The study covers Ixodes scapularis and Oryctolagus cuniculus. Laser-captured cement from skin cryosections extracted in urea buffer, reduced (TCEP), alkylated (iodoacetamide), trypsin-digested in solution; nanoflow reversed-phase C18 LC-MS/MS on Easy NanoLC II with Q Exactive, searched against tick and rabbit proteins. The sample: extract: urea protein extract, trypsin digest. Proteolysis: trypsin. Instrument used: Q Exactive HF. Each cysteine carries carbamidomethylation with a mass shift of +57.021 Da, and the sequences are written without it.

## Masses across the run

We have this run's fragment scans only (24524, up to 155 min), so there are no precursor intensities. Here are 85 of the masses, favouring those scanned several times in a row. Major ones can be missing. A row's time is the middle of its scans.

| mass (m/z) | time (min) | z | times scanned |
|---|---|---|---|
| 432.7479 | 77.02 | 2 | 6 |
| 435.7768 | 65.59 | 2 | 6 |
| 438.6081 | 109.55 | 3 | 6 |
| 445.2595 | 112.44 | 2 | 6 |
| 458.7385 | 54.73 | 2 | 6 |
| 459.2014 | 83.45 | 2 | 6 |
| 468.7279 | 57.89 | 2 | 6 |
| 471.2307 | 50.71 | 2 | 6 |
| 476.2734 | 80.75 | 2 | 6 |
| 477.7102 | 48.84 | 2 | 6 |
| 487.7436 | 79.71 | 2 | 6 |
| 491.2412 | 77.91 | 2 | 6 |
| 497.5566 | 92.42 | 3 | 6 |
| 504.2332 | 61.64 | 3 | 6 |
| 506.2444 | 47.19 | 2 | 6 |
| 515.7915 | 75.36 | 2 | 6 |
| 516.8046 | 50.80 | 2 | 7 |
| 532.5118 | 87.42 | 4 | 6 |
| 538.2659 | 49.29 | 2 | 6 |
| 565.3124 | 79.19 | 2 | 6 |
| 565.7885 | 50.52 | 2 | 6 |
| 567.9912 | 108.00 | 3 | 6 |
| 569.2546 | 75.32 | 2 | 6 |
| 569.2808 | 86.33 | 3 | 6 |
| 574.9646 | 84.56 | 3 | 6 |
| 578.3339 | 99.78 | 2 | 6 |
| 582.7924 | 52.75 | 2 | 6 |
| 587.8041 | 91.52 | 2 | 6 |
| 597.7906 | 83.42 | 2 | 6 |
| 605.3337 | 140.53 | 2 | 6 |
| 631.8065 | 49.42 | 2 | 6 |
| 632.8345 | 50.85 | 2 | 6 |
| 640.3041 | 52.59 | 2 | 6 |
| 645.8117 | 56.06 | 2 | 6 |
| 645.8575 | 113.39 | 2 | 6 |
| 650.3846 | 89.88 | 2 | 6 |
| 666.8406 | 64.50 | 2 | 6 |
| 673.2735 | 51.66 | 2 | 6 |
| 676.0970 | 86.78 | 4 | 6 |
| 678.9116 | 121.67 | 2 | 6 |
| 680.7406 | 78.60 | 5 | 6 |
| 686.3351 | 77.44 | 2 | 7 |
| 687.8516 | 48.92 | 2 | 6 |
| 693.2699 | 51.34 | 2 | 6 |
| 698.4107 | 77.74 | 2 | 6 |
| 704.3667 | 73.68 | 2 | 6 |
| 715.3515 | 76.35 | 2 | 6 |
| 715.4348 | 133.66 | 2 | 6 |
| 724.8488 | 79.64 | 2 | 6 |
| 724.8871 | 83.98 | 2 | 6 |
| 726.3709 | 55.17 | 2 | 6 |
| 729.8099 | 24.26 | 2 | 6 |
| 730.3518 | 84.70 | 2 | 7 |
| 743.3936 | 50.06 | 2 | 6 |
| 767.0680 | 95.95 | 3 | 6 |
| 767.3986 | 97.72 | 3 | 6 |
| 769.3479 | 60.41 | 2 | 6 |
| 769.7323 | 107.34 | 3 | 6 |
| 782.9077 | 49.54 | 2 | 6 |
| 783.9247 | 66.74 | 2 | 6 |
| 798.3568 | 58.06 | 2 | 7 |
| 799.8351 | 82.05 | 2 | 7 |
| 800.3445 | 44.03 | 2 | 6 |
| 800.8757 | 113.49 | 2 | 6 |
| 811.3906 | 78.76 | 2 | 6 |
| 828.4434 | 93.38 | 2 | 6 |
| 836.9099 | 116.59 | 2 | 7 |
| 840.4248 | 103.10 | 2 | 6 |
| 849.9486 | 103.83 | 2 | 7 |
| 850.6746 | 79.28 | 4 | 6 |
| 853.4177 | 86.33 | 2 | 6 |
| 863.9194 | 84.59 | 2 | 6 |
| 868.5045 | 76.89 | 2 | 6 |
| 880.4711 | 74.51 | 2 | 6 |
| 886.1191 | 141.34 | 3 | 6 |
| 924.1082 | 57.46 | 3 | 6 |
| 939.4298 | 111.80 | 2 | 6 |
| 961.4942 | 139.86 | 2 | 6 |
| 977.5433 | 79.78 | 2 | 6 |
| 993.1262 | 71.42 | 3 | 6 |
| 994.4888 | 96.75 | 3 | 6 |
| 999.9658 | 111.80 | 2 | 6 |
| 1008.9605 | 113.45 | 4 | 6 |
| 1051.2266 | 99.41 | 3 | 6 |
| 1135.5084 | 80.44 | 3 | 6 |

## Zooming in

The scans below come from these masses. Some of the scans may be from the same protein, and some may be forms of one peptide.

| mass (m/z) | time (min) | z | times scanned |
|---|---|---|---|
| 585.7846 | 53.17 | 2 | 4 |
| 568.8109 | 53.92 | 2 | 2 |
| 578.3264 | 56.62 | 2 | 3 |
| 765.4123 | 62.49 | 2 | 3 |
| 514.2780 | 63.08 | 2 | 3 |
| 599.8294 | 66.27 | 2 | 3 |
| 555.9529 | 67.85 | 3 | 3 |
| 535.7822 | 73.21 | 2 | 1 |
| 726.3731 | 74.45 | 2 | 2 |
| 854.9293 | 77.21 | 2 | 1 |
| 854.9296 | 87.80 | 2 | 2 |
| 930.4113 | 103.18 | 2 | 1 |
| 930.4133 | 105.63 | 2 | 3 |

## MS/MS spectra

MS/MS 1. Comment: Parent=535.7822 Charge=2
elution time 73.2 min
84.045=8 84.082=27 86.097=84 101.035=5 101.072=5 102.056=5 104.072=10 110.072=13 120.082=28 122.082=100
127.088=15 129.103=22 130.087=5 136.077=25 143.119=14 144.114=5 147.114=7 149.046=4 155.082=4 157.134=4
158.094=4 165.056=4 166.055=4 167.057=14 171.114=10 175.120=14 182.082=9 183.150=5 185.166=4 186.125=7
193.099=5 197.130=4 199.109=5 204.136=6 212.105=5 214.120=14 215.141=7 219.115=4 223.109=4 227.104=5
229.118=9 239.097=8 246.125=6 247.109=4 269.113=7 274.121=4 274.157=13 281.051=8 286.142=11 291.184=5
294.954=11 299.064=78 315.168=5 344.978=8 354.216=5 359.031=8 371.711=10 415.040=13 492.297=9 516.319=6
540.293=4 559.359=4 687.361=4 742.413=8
Potential peptides:
1. [Carbamyl]-GLDPEALQGK: moderate, 70%
2. another sequence or form: very weak, 30%
From: Putative troponin t skeletal muscle (A0A4D5RHZ7), if the peptide is right
Annotated peaks:
84.045=8[imm(E-H2O)] 84.082=27[imm(K-NH3)] 86.097=84[imm(L/I)] 101.035=5[b1] 101.072=5[imm(Q)] 102.056=5[imm(E)] 104.072=10[?] 110.072=13[?] 120.082=28[?] 122.082=100[?]
127.088=15[?] 129.103=22[y1-H2O] 130.087=5[y1-NH3] 136.077=25[?] 143.119=14[?] 144.114=5[?] 147.114=7[y1] 149.046=4[?] 155.082=4[?] 157.134=4[?]
158.094=4[?] 165.056=4[?] 166.055=4[?] 167.057=14[?] 171.114=10[?] 175.120=14[?] 182.082=9[?] 183.150=5[?] 185.166=4[?] 186.125=7[a2]
193.099=5[?] 197.130=4[?] 199.109=5[?] 204.136=6[y2] 212.105=5[?] 214.120=14[b2] 215.141=7[?] 219.115=4[?] 223.109=4[?] 227.104=5[?]
229.118=9[?] 239.097=8[?] 246.125=6[?] 247.109=4[?] 269.113=7[?] 274.121=4[?] 274.157=13[?] 281.051=8[?] 286.142=11[?] 291.184=5[?]
294.954=11[?] 299.064=78[?] 315.168=5[y3-NH3] 344.978=8[?] 354.216=5[?] 359.031=8[?] 371.711=10[y7^2] 415.040=13[?] 492.297=9[?] 516.319=6[y5]
540.293=4[?] 559.359=4[?] 687.361=4[?] 742.413=8[y7]

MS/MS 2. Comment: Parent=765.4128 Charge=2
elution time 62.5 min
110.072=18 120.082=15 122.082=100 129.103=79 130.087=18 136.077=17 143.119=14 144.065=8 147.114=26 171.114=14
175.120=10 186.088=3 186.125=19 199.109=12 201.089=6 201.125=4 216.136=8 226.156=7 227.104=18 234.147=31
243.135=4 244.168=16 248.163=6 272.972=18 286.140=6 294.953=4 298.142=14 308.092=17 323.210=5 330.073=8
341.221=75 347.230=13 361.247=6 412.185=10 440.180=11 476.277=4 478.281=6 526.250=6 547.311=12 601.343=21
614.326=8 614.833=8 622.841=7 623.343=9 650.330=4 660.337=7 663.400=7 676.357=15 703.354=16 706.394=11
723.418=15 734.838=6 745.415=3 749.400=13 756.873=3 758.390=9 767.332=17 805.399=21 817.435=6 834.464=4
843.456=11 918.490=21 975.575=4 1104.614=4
Potential peptides: unidentified

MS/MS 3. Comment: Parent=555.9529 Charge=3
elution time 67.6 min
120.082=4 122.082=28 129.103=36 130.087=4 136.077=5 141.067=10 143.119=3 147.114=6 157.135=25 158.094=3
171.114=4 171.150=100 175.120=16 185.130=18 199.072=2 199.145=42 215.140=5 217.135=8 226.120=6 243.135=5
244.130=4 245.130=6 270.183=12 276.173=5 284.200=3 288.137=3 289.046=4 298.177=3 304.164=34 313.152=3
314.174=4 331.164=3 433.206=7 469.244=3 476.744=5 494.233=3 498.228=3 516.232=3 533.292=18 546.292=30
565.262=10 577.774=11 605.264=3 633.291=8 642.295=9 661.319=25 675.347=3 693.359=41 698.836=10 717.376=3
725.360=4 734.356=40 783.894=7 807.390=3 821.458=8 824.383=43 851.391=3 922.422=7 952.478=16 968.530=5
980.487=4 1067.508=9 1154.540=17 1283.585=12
Potential peptides:
1. VVALESDKYDLEER: very strong, 99%
From: Putative troponin t skeletal muscle (A0A4D5RHZ7)
Annotated peaks:
120.082=4[?] 122.082=28[?] 129.103=36[?] 130.087=4[?] 136.077=5[imm(Y)] 141.067=10[?] 143.119=3[VA-CO internal] 147.114=6[?] 157.135=25[AL-CO internal] 158.094=3[y1-NH3]
171.114=4[VA internal] 171.150=100[a2] 175.120=16[y1] 185.130=18[AL internal] 199.072=2[?] 199.145=42[b2] 215.140=5[LE-CO internal] 217.135=8[?] 226.120=6[?] 243.135=5[LE internal]
244.130=4[DK internal] 245.130=6[?] 270.183=12[b3] 276.173=5[?] 284.200=3[VAL internal] 288.137=3[?] 289.046=4[?] 298.177=3[?] 304.164=34[y2] 313.152=3[?]
314.174=4[ALE internal] 331.164=3[y5^2] 433.206=7[y3] 469.244=3[?] 476.744=5[y7^2] 494.233=3[?] 498.228=3[?] 516.232=3[?] 533.292=18[?] 546.292=30[y4]
565.262=10[?] 577.774=11[y9^2] 605.264=3[?] 633.291=8[y10-H2O^2] 642.295=9[y10^2] 661.319=25[y5] 675.347=3[?] 693.359=41[?] 698.836=10[y11^2] 717.376=3[?]
725.360=4[?] 734.356=40[y12^2] 783.894=7[y13^2] 807.390=3[?] 821.458=8[?] 824.383=43[y6] 851.391=3[?] 922.422=7[?] 952.478=16[y7] 968.530=5[?]
980.487=4[?] 1067.508=9[y8] 1154.540=17[y9] 1283.585=12[y10]

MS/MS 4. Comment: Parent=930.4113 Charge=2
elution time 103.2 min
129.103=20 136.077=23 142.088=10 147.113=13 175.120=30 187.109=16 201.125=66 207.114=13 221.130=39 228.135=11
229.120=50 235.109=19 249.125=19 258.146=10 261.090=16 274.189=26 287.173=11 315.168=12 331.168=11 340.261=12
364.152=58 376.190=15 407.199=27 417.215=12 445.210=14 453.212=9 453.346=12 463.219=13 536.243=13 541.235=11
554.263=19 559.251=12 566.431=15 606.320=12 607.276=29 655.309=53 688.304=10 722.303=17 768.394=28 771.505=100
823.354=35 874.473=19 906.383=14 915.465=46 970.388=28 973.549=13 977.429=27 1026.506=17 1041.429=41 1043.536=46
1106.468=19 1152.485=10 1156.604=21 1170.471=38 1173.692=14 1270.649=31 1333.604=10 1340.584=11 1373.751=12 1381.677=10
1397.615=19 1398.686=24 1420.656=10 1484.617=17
Potential peptides:
1. DLFSGGLEAM[Oxidation]TDAEMEK: very strong, 99%
From: Putative troponin t skeletal muscle (A0A4D5RHZ7)
Annotated peaks:
129.103=20[y1-H2O] 136.077=23[?] 142.088=10[?] 147.113=13[y1] 175.120=30[?] 187.109=16[?] 201.125=66[a2] 207.114=13[?] 221.130=39[?] 228.135=11[GGL internal]
229.120=50[b2] 235.109=19[?] 249.125=19[?] 258.146=10[y2-H2O] 261.090=16[?] 274.189=26[?] 287.173=11[?] 315.168=12[SGGL internal] 331.168=11[?] 340.261=12[?]
364.152=58[?] 376.190=15[b3] 407.199=27[y3] 417.215=12[?] 445.210=14[b4-H2O] 453.212=9[?] 453.346=12[?] 463.219=13[b4] 536.243=13[y4] 541.235=11[?]
554.263=19[?] 559.251=12[b6-H2O] 566.431=15[?] 606.320=12[?] 607.276=29[y5] 655.309=53[?] 688.304=10[?] 722.303=17[y6] 768.394=28[?] 771.505=100[?]
823.354=35[y7] 874.473=19[?] 906.383=14[?] 915.465=46[?] 970.388=28[y8] 973.549=13[?] 977.429=27[y9-CH4SO] 1026.506=17[?] 1041.429=41[y9] 1043.536=46[?]
1106.468=19[y10-CH4SO] 1152.485=10[?] 1156.604=21[?] 1170.471=38[y10] 1173.692=14[?] 1270.649=31[?] 1333.604=10[y13-CH4SO] 1340.584=11[y12] 1373.751=12[?] 1381.677=10[?]
1397.615=19[y13] 1398.686=24[?] 1420.656=10[?] 1484.617=17[y14]
Apparently also in the isolation window: TFDVQNLQFITTYDR (2+), giving y1 175.120, b2 249.125, b3 364.152, y3 453.212, y4 554.263, y5 655.309, y6 768.394, y7 915.465, y9 1156.604, y10 1270.649

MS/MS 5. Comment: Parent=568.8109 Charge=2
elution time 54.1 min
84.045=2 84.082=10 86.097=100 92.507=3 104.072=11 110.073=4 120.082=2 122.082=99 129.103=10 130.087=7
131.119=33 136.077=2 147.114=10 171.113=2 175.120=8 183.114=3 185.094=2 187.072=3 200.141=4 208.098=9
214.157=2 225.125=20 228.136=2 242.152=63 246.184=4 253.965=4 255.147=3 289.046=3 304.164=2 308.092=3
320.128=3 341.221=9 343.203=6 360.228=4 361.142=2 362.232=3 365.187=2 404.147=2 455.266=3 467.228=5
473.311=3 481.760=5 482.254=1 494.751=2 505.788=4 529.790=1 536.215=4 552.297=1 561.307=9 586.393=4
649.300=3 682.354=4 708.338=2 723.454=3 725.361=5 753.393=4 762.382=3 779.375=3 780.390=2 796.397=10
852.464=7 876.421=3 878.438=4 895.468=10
Potential peptides:
1. IQVASK[Carbamyl]YER: strong, 85%
2. another sequence or form: very weak, 15%
From: Putative troponin t skeletal muscle (A0A4D5RHZ7)
Annotated peaks:
84.045=2[imm(E-H2O)] 84.082=10[?] 86.097=100[imm(L/I)] 92.507=3[?] 104.072=11[?] 110.073=4[?] 120.082=2[?] 122.082=99[?] 129.103=10[?] 130.087=7[?]
131.119=33[?] 136.077=2[imm(Y)] 147.114=10[?] 171.113=2[VA internal] 175.120=8[y1] 183.114=3[?] 185.094=2[?] 187.072=3[?] 200.141=4[QV-CO internal] 208.098=9[?]
214.157=2[a2] 225.125=20[b2-NH3] 228.136=2[QV internal] 242.152=63[b2] 246.184=4[?] 253.965=4[?] 255.147=3[?] 289.046=3[?] 304.164=2[y2] 308.092=3[?]
320.128=3[?] 341.221=9[b3] 343.203=6[?] 360.228=4[?] 361.142=2[?] 362.232=3[?] 365.187=2[?] 404.147=2[?] 455.266=3[?] 467.228=5[y3]
473.311=3[?] 481.760=5[b8^2] 482.254=1[?] 494.751=2[?] 505.788=4[?] 529.790=1[?] 536.215=4[?] 552.297=1[?] 561.307=9[?] 586.393=4[?]
649.300=3[?] 682.354=4[?] 708.338=2[y5-NH3] 723.454=3[?] 725.361=5[y5] 753.393=4[?] 762.382=3[?] 779.375=3[y6-NH3] 780.390=2[?] 796.397=10[y6]
852.464=7[?] 876.421=3[?] 878.438=4[y7-NH3] 895.468=10[y7]

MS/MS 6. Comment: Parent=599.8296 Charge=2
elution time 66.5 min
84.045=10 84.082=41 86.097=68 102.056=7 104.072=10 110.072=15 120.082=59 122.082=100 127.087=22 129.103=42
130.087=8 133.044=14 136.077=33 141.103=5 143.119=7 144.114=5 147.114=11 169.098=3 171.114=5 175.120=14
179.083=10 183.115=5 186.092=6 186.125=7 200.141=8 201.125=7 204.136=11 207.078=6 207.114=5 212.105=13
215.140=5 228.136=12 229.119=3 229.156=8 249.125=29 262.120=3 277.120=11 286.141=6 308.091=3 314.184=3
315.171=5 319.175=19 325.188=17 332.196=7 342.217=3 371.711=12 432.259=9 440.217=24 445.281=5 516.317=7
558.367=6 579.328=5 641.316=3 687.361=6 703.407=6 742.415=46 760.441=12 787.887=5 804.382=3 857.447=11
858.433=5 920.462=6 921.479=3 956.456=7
Potential peptides:
1. K[Carbamyl]GLDPEALQGK: moderate, 75%
2. [Carbamyl]-KGLDPEALQGK: very weak, 10%
3. another sequence or form: very weak, 15%
From: Putative troponin t skeletal muscle (A0A4D5RHZ7)
Annotated peaks for the first candidate:
84.045=10[imm(E-H2O)] 84.082=41[imm(K-NH3)] 86.097=68[imm(L/I)] 102.056=7[imm(E)] 104.072=10[?] 110.072=15[?] 120.082=59[?] 122.082=100[?] 127.087=22[?] 129.103=42[y1-H2O]
130.087=8[y1-NH3] 133.044=14[?] 136.077=33[?] 141.103=5[?] 143.119=7[?] 144.114=5[a1] 147.114=11[y1] 169.098=3[?] 171.114=5[?] 175.120=14[?]
179.083=10[?] 183.115=5[?] 186.092=6[?] 186.125=7[y2-H2O] 200.141=8[?] 201.125=7[?] 204.136=11[y2] 207.078=6[?] 207.114=5[?] 212.105=13[b2-NH3]
215.140=5[?] 228.136=12[?] 229.119=3[?] 229.156=8[?] 249.125=29[?] 262.120=3[?] 277.120=11[?] 286.141=6[GLD internal] 308.091=3[?] 314.184=3[y3-H2O]
315.171=5[y3-NH3] 319.175=19[?] 325.188=17[b3-NH3] 332.196=7[y3] 342.217=3[b3] 371.711=12[y7^2] 432.259=9[?] 440.217=24[b4-NH3] 445.281=5[y4] 516.317=7[y5]
558.367=6[?] 579.328=5[?] 641.316=3[?] 687.361=6[?] 703.407=6[?] 742.415=46[y7] 760.441=12[?] 787.887=5[?] 804.382=3[?] 857.447=11[y8]
858.433=5[?] 920.462=6[?] 921.479=3[?] 956.456=7[?]

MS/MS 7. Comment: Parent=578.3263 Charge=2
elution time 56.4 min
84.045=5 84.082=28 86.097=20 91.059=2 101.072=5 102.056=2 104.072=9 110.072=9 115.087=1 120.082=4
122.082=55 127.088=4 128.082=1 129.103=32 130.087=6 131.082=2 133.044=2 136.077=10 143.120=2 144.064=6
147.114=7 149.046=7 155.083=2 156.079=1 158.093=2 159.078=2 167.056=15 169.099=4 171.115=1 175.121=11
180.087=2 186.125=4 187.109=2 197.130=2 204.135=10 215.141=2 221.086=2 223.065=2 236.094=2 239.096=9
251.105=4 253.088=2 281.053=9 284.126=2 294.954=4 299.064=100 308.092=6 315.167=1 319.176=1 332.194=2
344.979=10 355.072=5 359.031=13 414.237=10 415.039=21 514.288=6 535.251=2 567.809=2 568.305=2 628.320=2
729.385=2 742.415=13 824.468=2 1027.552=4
Potential peptides:
1. KGLDPEALQGK: very strong, 99%
From: Putative troponin t skeletal muscle (A0A4D5RHZ7)
Annotated peaks:
84.045=5[imm(E-H2O)] 84.082=28[imm(K-NH3)] 86.097=20[imm(L/I)] 91.059=2[?] 101.072=5[imm(Q)] 102.056=2[imm(E)] 104.072=9[?] 110.072=9[?] 115.087=1[?] 120.082=4[?]
122.082=55[?] 127.088=4[?] 128.082=1[?] 129.103=32[y1-H2O] 130.087=6[y1-NH3] 131.082=2[?] 133.044=2[?] 136.077=10[?] 143.120=2[?] 144.064=6[?]
147.114=7[y1] 149.046=7[?] 155.083=2[?] 156.079=1[?] 158.093=2[?] 159.078=2[?] 167.056=15[?] 169.099=4[b2-NH3] 171.115=1[?] 175.121=11[?]
180.087=2[?] 186.125=4[b2] 187.109=2[y2-NH3] 197.130=2[?] 204.135=10[y2] 215.141=2[?] 221.086=2[?] 223.065=2[?] 236.094=2[?] 239.096=9[?]
251.105=4[?] 253.088=2[?] 281.053=9[?] 284.126=2[?] 294.954=4[?] 299.064=100[?] 308.092=6[?] 315.167=1[y3-NH3] 319.176=1[?] 332.194=2[y3]
344.979=10[?] 355.072=5[?] 359.031=13[?] 414.237=10[b4] 415.039=21[?] 514.288=6[?] 535.251=2[?] 567.809=2[?] 568.305=2[?] 628.320=2[?]
729.385=2[?] 742.415=13[y7] 824.468=2[?] 1027.552=4[y10]

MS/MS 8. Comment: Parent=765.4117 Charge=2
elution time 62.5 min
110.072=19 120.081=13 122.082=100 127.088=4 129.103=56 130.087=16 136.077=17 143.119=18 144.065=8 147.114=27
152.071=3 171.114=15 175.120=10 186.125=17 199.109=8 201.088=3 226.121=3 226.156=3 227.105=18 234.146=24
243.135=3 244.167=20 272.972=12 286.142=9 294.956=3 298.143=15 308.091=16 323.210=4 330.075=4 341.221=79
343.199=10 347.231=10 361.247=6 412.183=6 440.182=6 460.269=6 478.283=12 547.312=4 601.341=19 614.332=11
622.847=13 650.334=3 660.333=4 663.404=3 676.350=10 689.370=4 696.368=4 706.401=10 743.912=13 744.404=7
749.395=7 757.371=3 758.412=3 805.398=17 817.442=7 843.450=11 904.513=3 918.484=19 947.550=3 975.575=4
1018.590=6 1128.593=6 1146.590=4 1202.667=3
Potential peptides:
1. GLDPEALQGK[Carbamyl]HPPK: strong, 90%
From: Putative troponin t skeletal muscle (A0A4D5RHZ7)
Annotated peaks:
110.072=19[imm(H)] 120.081=13[?] 122.082=100[?] 127.088=4[?] 129.103=56[y1-H2O] 130.087=16[y1-NH3] 136.077=17[?] 143.119=18[a2] 144.065=8[?] 147.114=27[y1]
152.071=3[?] 171.114=15[b2] 175.120=10[?] 186.125=17[?] 199.109=8[?] 201.088=3[?] 226.121=3[?] 226.156=3[y2-H2O] 227.105=18[?] 234.146=24[?]
243.135=3[?] 244.167=20[y2] 272.972=12[?] 286.142=9[b3] 294.956=3[?] 298.143=15[PEA internal] 308.091=16[?] 323.210=4[y3-H2O] 330.075=4[?] 341.221=79[y3]
343.199=10[?] 347.231=10[?] 361.247=6[?] 412.183=6[?] 440.182=6[?] 460.269=6[y4-H2O] 478.283=12[y4] 547.312=4[?] 601.341=19[?] 614.332=11[y11-NH3^2]
622.847=13[y11^2] 650.334=3[?] 660.333=4[?] 663.404=3[?] 676.350=10[?] 689.370=4[y6-NH3] 696.368=4[b7] 706.401=10[y6] 743.912=13[?] 744.404=7[?]
749.395=7[?] 757.371=3[?] 758.412=3[?] 805.398=17[?] 817.442=7[y7-NH3] 843.450=11[?] 904.513=3[?] 918.484=19[?] 947.550=3[y8] 975.575=4[?]
1018.590=6[y9] 1128.593=6[?] 1146.590=4[?] 1202.667=3[?]

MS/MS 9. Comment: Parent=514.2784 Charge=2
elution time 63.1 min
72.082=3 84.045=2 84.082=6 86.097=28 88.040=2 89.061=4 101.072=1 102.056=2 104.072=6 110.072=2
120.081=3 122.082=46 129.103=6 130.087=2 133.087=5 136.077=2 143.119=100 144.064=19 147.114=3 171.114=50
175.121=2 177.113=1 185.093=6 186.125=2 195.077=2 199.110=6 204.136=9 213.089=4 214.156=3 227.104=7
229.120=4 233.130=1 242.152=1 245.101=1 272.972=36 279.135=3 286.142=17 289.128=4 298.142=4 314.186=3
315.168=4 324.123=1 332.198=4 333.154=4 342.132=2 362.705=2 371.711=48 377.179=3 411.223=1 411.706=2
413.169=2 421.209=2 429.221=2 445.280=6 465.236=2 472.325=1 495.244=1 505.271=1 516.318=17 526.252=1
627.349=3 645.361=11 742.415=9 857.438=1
Relative to scan 7, the neutral mass is about 128.10 Da lighter. Recurring here: that scan's y1, y2, y3 and y7. Shifted by that mass: that scan's b4 to 286.142 (b3 here).
Potential peptides:
1. GLDPEALQGK: very strong, 99%
From: Putative troponin t skeletal muscle (A0A4D5RHZ7)
Annotated peaks:
72.082=3[?] 84.045=2[imm(E-H2O)] 84.082=6[imm(K-NH3)] 86.097=28[imm(L/I)] 88.040=2[imm(D)] 89.061=4[?] 101.072=1[imm(Q)] 102.056=2[imm(E)] 104.072=6[?] 110.072=2[?]
120.081=3[?] 122.082=46[?] 129.103=6[y1-H2O] 130.087=2[y1-NH3] 133.087=5[?] 136.077=2[?] 143.119=100[a2] 144.064=19[?] 147.114=3[y1] 171.114=50[b2]
175.121=2[?] 177.113=1[?] 185.093=6[DP-CO internal] 186.125=2[y2-H2O] 195.077=2[?] 199.110=6[PE-CO internal] 204.136=9[y2] 213.089=4[DP internal] 214.156=3[LQ-CO internal] 227.104=7[PE internal]
229.120=4[LD internal] 233.130=1[?] 242.152=1[LQ internal] 245.101=1[?] 272.972=36[?] 279.135=3[?] 286.142=17[b3] 289.128=4[?] 298.142=4[PEA internal] 314.186=3[y3-H2O]
315.168=4[y3-NH3] 324.123=1[DPE-H2O internal] 332.198=4[y3] 333.154=4[?] 342.132=2[DPE internal] 362.705=2[y7-H2O^2] 371.711=48[y7^2] 377.179=3[?] 411.223=1[?] 411.706=2[?]
413.169=2[DPEA internal] 421.209=2[?] 429.221=2[y8^2] 445.280=6[y4] 465.236=2[?] 472.325=1[?] 495.244=1[?] 505.271=1[p-H2O^2] 516.318=17[y5] 526.252=1[?]
627.349=3[y6-H2O] 645.361=11[y6] 742.415=9[y7] 857.438=1[y8]

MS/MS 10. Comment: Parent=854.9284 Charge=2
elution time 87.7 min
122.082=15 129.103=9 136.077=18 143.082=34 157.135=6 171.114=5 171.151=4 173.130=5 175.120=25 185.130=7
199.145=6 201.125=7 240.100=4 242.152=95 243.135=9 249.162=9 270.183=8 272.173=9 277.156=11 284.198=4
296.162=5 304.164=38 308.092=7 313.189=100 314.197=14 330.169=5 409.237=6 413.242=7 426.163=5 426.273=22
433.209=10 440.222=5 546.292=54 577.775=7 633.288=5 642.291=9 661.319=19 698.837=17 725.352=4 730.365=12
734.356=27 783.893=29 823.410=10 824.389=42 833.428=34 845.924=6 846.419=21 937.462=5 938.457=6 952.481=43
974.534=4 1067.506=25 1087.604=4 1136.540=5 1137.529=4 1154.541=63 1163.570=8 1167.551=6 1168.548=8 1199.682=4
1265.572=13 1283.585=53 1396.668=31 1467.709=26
Relative to scan 3, the neutral mass is about 43.01 Da heavier. Shared peaks include that scan's y8, y9, y9^2, y10, y10^2, y11^2, y12^2 and y13^2. Moved by the same mass: that scan's b2 to 242.152, b3 to 313.189.
Potential peptides:
1. [Carbamyl]-VVALESDKYDLEER: strong, 90%
From: Putative troponin t skeletal muscle (A0A4D5RHZ7)
Annotated peaks:
122.082=15[?] 129.103=9[?] 136.077=18[imm(Y)] 143.082=34[b1] 157.135=6[AL-CO internal] 171.114=5[VA internal] 171.151=4[?] 173.130=5[?] 175.120=25[y1] 185.130=7[AL internal]
199.145=6[?] 201.125=7[?] 240.100=4[?] 242.152=95[b2] 243.135=9[LE internal] 249.162=9[?] 270.183=8[?] 272.173=9[?] 277.156=11[?] 284.198=4[VAL internal]
296.162=5[?] 304.164=38[y2] 308.092=7[?] 313.189=100[b3] 314.197=14[?] 330.169=5[LES internal] 409.237=6[?] 413.242=7[VALE internal] 426.163=5[?] 426.273=22[b4]
433.209=10[y3] 440.222=5[?] 546.292=54[y4] 577.775=7[y9^2] 633.288=5[y10-H2O^2] 642.291=9[y10^2] 661.319=19[y5] 698.837=17[y11^2] 725.352=4[y12-H2O^2] 730.365=12[?]
734.356=27[y12^2] 783.893=29[y13^2] 823.410=10[?] 824.389=42[y6] 833.428=34[?] 845.924=6[p-H2O^2] 846.419=21[p-NH3^2] 937.462=5[?] 938.457=6[?] 952.481=43[y7]
974.534=4[?] 1067.506=25[y8] 1087.604=4[?] 1136.540=5[?] 1137.529=4[?] 1154.541=63[y9] 1163.570=8[b10] 1167.551=6[?] 1168.548=8[?] 1199.682=4[?]
1265.572=13[y10-H2O] 1283.585=53[y10] 1396.668=31[y11] 1467.709=26[y12]

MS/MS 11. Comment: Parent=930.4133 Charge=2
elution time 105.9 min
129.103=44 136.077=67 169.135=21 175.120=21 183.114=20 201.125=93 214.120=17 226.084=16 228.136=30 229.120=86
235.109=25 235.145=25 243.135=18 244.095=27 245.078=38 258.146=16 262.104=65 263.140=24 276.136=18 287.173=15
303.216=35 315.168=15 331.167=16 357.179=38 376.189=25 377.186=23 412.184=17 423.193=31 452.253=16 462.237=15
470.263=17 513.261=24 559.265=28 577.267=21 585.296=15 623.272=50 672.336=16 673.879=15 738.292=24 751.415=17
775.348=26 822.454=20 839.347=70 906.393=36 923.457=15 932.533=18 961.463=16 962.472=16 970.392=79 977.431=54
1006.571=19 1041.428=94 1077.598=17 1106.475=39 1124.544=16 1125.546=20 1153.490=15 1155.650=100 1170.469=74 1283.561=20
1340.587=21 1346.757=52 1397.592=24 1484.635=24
The same precursor as scan 4, but 3 min later. A modification may sit on another residue here, which would move the fragments between the two sites. The peaks in common include scan 4's b2, b3, y8, y9, y10, y12, y13 and y14.
Potential peptides:
1. DLFSGGLEAMTDAEM[Oxidation]EK: very strong, 99%
From: Putative troponin t skeletal muscle (A0A4D5RHZ7)
Annotated peaks:
129.103=44[y1-H2O] 136.077=67[?] 169.135=21[?] 175.120=21[?] 183.114=20[?] 201.125=93[a2] 214.120=17[?] 226.084=16[?] 228.136=30[GGL internal] 229.120=86[b2]
235.109=25[?] 235.145=25[?] 243.135=18[?] 244.095=27[?] 245.078=38[?] 258.146=16[y2-H2O] 262.104=65[?] 263.140=24[?] 276.136=18[?] 287.173=15[?]
303.216=35[?] 315.168=15[SGGL internal] 331.167=16[?] 357.179=38[GGLE internal] 376.189=25[b3] 377.186=23[?] 412.184=17[?] 423.193=31[y3] 452.253=16[?] 462.237=15[?]
470.263=17[?] 513.261=24[?] 559.265=28[?] 577.267=21[b6] 585.296=15[?] 623.272=50[y5] 672.336=16[b7-H2O] 673.879=15[?] 738.292=24[y6] 751.415=17[?]
775.348=26[y7-CH4SO] 822.454=20[?] 839.347=70[y7] 906.393=36[y8-CH4SO] 923.457=15[?] 932.533=18[?] 961.463=16[?] 962.472=16[?] 970.392=79[y8] 977.431=54[y9-CH4SO]
1006.571=19[?] 1041.428=94[y9] 1077.598=17[?] 1106.475=39[y10-CH4SO] 1124.544=16[?] 1125.546=20[?] 1153.490=15[?] 1155.650=100[?] 1170.469=74[y10] 1283.561=20[y11]
1340.587=21[y12] 1346.757=52[?] 1397.592=24[y13] 1484.635=24[y14]

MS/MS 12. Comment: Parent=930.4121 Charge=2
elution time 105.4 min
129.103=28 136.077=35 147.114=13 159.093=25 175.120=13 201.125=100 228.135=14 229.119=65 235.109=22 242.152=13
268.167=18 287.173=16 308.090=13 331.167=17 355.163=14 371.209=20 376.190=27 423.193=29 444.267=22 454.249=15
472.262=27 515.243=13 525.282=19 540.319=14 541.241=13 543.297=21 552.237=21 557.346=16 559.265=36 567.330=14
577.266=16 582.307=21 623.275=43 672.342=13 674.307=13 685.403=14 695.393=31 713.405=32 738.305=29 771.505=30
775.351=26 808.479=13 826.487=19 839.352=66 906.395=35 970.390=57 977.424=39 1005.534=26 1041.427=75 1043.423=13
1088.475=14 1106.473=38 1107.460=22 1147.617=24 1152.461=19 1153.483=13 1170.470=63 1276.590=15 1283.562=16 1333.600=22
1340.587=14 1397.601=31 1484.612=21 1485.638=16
The same precursor as scan 4, but 2 min later. A modification may sit on another residue here, which would move the fragments between the two sites. Recurring here: that scan's b2, b3, y1, y8, y9, y10, y12 and y13.
Potential peptides:
1. DLFSGGLEAMTDAEM[Oxidation]EK: very strong, 99%
From: Putative troponin t skeletal muscle (A0A4D5RHZ7)
Annotated peaks:
129.103=28[y1-H2O] 136.077=35[?] 147.114=13[y1] 159.093=25[?] 175.120=13[?] 201.125=100[a2] 228.135=14[GGL internal] 229.119=65[b2] 235.109=22[FS internal] 242.152=13[?]
268.167=18[?] 287.173=16[?] 308.090=13[?] 331.167=17[?] 355.163=14[?] 371.209=20[?] 376.190=27[b3] 423.193=29[y3] 444.267=22[?] 454.249=15[?]
472.262=27[?] 515.243=13[?] 525.282=19[?] 540.319=14[?] 541.241=13[?] 543.297=21[?] 552.237=21[y4] 557.346=16[?] 559.265=36[?] 567.330=14[?]
577.266=16[b6] 582.307=21[?] 623.275=43[y5] 672.342=13[b7-H2O] 674.307=13[y6-CH4SO] 685.403=14[?] 695.393=31[?] 713.405=32[?] 738.305=29[y6] 771.505=30[?]
775.351=26[y7-CH4SO] 808.479=13[?] 826.487=19[?] 839.352=66[y7] 906.395=35[y8-CH4SO] 970.390=57[y8] 977.424=39[y9-CH4SO] 1005.534=26[?] 1041.427=75[y9] 1043.423=13[?]
1088.475=14[?] 1106.473=38[y10-CH4SO] 1107.460=22[?] 1147.617=24[?] 1152.461=19[y10-H2O] 1153.483=13[?] 1170.470=63[y10] 1276.590=15[?] 1283.562=16[y11] 1333.600=22[y13-CH4SO]
1340.587=14[y12] 1397.601=31[y13] 1484.612=21[?] 1485.638=16[?]

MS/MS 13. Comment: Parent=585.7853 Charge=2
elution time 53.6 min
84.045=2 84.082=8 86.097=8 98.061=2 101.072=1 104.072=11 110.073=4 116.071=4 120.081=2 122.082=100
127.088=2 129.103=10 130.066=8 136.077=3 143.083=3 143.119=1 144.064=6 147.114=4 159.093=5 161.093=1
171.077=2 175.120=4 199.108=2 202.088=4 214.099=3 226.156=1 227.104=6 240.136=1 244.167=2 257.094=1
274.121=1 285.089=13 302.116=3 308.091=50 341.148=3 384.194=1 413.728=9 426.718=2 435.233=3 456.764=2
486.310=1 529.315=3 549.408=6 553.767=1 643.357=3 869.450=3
Potential peptides:
1. WDPENPK[Carbamyl]NK: weak, 40%
2. another sequence or form: weak, 60%
From: Putative troponin t skeletal muscle (A0A4D5RHZ7), if the peptide is right
Annotated peaks:
84.045=2[imm(E-H2O)] 84.082=8[imm(K-NH3)] 86.097=8[?] 98.061=2[?] 101.072=1[?] 104.072=11[?] 110.073=4[?] 116.071=4[?] 120.081=2[?] 122.082=100[?]
127.088=2[?] 129.103=10[y1-H2O] 130.066=8[?] 136.077=3[?] 143.083=3[?] 143.119=1[?] 144.064=6[?] 147.114=4[y1] 159.093=5[imm(W)] 161.093=1[?]
171.077=2[?] 175.120=4[?] 199.108=2[?] 202.088=4[?] 214.099=3[?] 226.156=1[?] 227.104=6[?] 240.136=1[?] 244.167=2[?] 257.094=1[?]
274.121=1[a2] 285.089=13[?] 302.116=3[b2] 308.091=50[?] 341.148=3[?] 384.194=1[?] 413.728=9[?] 426.718=2[y7-NH3^2] 435.233=3[y7^2] 456.764=2[?]
486.310=1[?] 529.315=3[y4] 549.408=6[?] 553.767=1[?] 643.357=3[y5] 869.450=3[y7]

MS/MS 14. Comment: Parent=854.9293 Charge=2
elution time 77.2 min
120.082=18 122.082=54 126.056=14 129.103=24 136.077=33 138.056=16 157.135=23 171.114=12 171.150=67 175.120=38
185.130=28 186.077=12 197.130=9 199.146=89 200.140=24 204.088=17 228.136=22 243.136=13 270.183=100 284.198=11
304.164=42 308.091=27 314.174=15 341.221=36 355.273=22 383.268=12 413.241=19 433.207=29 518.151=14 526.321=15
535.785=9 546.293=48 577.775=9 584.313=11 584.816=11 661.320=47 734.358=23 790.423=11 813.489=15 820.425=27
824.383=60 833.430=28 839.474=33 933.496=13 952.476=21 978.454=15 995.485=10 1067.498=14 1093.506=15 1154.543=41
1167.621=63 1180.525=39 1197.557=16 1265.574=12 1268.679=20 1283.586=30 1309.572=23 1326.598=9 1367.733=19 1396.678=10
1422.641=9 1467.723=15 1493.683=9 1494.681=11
Potential peptides: no confident match

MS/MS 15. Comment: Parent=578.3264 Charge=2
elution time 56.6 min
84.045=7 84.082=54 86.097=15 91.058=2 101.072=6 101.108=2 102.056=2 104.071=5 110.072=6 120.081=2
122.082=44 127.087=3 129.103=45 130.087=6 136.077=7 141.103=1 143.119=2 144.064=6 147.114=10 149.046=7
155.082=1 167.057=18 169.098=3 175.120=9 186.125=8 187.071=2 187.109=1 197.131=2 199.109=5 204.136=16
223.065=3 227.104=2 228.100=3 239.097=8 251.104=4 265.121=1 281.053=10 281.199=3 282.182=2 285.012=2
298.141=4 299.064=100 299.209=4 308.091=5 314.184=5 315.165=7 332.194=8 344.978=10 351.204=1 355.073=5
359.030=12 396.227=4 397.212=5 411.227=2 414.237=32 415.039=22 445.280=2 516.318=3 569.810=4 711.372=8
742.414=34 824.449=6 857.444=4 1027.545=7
Same precursor as scan 7 and at about the same time. Shared peaks include scan 7's b2, b4, y1, y2, y3, y7 and y10.
Potential peptides:
1. KGLDPEALQGK: very strong, 99%
From: Putative troponin t skeletal muscle (A0A4D5RHZ7)
Annotated peaks:
84.045=7[imm(E-H2O)] 84.082=54[imm(K-NH3)] 86.097=15[imm(L/I)] 91.058=2[?] 101.072=6[imm(Q)] 101.108=2[a1] 102.056=2[imm(E)] 104.071=5[?] 110.072=6[?] 120.081=2[?]
122.082=44[?] 127.087=3[?] 129.103=45[y1-H2O] 130.087=6[y1-NH3] 136.077=7[?] 141.103=1[?] 143.119=2[?] 144.064=6[?] 147.114=10[y1] 149.046=7[?]
155.082=1[?] 167.057=18[?] 169.098=3[b2-NH3] 175.120=9[?] 186.125=8[b2] 187.071=2[?] 187.109=1[y2-NH3] 197.131=2[?] 199.109=5[?] 204.136=16[y2]
223.065=3[?] 227.104=2[?] 228.100=3[?] 239.097=8[?] 251.104=4[?] 265.121=1[?] 281.053=10[?] 281.199=3[b3-H2O] 282.182=2[b3-NH3] 285.012=2[?]
298.141=4[PEA internal] 299.064=100[?] 299.209=4[b3] 308.091=5[?] 314.184=5[y3-H2O] 315.165=7[y3-NH3] 332.194=8[y3] 344.978=10[?] 351.204=1[?] 355.073=5[?]
359.030=12[?] 396.227=4[b4-H2O] 397.212=5[b4-NH3] 411.227=2[PEAL internal] 414.237=32[b4] 415.039=22[?] 445.280=2[y4] 516.318=3[y5] 569.810=4[p-NH3^2] 711.372=8[b7]
742.414=34[y7] 824.449=6[b8] 857.444=4[y8] 1027.545=7[y10]

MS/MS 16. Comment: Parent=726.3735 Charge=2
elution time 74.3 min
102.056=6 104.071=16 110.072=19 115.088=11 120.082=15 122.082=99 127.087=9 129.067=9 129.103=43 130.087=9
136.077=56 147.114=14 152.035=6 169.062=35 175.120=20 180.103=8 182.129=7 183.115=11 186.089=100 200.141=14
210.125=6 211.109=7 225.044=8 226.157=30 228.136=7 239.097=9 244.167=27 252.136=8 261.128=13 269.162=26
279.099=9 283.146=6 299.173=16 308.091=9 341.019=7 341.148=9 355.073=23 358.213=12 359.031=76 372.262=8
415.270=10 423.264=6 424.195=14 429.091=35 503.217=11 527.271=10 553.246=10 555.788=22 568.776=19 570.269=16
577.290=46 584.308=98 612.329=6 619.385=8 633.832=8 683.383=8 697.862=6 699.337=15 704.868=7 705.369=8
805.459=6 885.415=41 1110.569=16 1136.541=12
Potential peptides:
1. GQLPK[Carbamyl]WDPENPK: strong, 90%
From: Putative troponin t skeletal muscle (A0A4D5RHZ7)
Annotated peaks:
102.056=6[imm(E)] 104.071=16[?] 110.072=19[?] 115.088=11[?] 120.082=15[?] 122.082=99[?] 127.087=9[?] 129.067=9[?] 129.103=43[y1-H2O] 130.087=9[y1-NH3]
136.077=56[?] 147.114=14[y1] 152.035=6[?] 169.062=35[b2-NH3] 175.120=20[?] 180.103=8[?] 182.129=7[?] 183.115=11[?] 186.089=100[b2] 200.141=14[?]
210.125=6[?] 211.109=7[?] 225.044=8[?] 226.157=30[y2-H2O] 228.136=7[?] 239.097=9[?] 244.167=27[y2] 252.136=8[?] 261.128=13[?] 269.162=26[?]
279.099=9[?] 283.146=6[?] 299.173=16[b3] 308.091=9[?] 341.019=7[?] 341.148=9[PEN internal] 355.073=23[?] 358.213=12[y3] 359.031=76[?] 372.262=8[?]
415.270=10[?] 423.264=6[?] 424.195=14[?] 429.091=35[?] 503.217=11[?] 527.271=10[?] 553.246=10[?] 555.788=22[?] 568.776=19[y9-NH3^2] 570.269=16[PK[Carbamyl]WD internal]
577.290=46[y9^2] 584.308=98[y5] 612.329=6[?] 619.385=8[?] 633.832=8[y10^2] 683.383=8[?] 697.862=6[y11^2] 699.337=15[y6] 704.868=7[?] 705.369=8[?]
805.459=6[?] 885.415=41[y7] 1110.569=16[?] 1136.541=12[y9-NH3]

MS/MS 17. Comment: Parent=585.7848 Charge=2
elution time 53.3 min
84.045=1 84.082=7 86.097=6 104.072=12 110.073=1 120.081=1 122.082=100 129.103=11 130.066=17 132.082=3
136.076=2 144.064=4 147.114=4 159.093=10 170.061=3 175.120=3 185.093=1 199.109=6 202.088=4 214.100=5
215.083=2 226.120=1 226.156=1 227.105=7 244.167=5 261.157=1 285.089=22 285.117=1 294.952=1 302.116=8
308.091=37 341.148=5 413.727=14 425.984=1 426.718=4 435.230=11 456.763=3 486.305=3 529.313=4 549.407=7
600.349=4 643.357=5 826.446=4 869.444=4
Potential peptides:
1. WDPENPK[Carbamyl]NK: weak, 40%
2. another sequence or form: weak, 60%
From: Putative troponin t skeletal muscle (A0A4D5RHZ7), if the peptide is right
Annotated peaks:
84.045=1[imm(E-H2O)] 84.082=7[imm(K-NH3)] 86.097=6[?] 104.072=12[?] 110.073=1[?] 120.081=1[?] 122.082=100[?] 129.103=11[y1-H2O] 130.066=17[?] 132.082=3[?]
136.076=2[?] 144.064=4[?] 147.114=4[y1] 159.093=10[imm(W)] 170.061=3[?] 175.120=3[?] 185.093=1[?] 199.109=6[?] 202.088=4[?] 214.100=5[?]
215.083=2[?] 226.120=1[?] 226.156=1[?] 227.105=7[?] 244.167=5[?] 261.157=1[y2] 285.089=22[?] 285.117=1[?] 294.952=1[?] 302.116=8[b2]
308.091=37[?] 341.148=5[?] 413.727=14[?] 425.984=1[?] 426.718=4[y7-NH3^2] 435.230=11[y7^2] 456.763=3[?] 486.305=3[?] 529.313=4[y4] 549.407=7[?]
600.349=4[?] 643.357=5[y5] 826.446=4[?] 869.444=4[?]

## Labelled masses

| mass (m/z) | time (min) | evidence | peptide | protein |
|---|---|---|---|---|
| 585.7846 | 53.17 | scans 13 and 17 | WDPENPK[Carbamyl]NK (only a guess) | Putative troponin t skeletal muscle (A0A4D5RHZ7), if the peptide is right |
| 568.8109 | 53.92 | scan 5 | IQVASK[Carbamyl]YER | Putative troponin t skeletal muscle (A0A4D5RHZ7) |
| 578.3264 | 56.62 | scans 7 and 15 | KGLDPEALQGK | Putative troponin t skeletal muscle (A0A4D5RHZ7) |
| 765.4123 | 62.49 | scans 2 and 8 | GLDPEALQGK[Carbamyl]HPPK | Putative troponin t skeletal muscle (A0A4D5RHZ7) |
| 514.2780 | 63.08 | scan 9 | GLDPEALQGK | Putative troponin t skeletal muscle (A0A4D5RHZ7) |
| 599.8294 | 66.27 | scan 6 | K[Carbamyl]GLDPEALQGK (site uncertain) | Putative troponin t skeletal muscle (A0A4D5RHZ7) |
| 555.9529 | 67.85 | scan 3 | VVALESDKYDLEER | Putative troponin t skeletal muscle (A0A4D5RHZ7) |
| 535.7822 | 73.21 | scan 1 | [Carbamyl]-GLDPEALQGK (uncertain) | Putative troponin t skeletal muscle (A0A4D5RHZ7), if the peptide is right |
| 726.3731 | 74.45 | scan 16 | GQLPK[Carbamyl]WDPENPK | Putative troponin t skeletal muscle (A0A4D5RHZ7) |
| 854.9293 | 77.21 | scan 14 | unknown | - |
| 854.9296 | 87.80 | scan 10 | [Carbamyl]-VVALESDKYDLEER | Putative troponin t skeletal muscle (A0A4D5RHZ7) |
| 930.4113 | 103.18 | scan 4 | DLFSGGLEAM[Oxidation]TDAEMEK | Putative troponin t skeletal muscle (A0A4D5RHZ7) |
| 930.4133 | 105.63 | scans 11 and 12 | DLFSGGLEAMTDAEM[Oxidation]EK | Putative troponin t skeletal muscle (A0A4D5RHZ7) |

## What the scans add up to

- Scans 3, 4, 5, 6, 7, 8, 9, 10, 11, 12, 15 and 16: 7 peptides of Putative troponin t skeletal muscle (A0A4D5RHZ7). These scans cover residues 193-206, 232-255, 267-283 and 298-309 of its 387 residues. Scans 1, 13 and 17 may belong here too.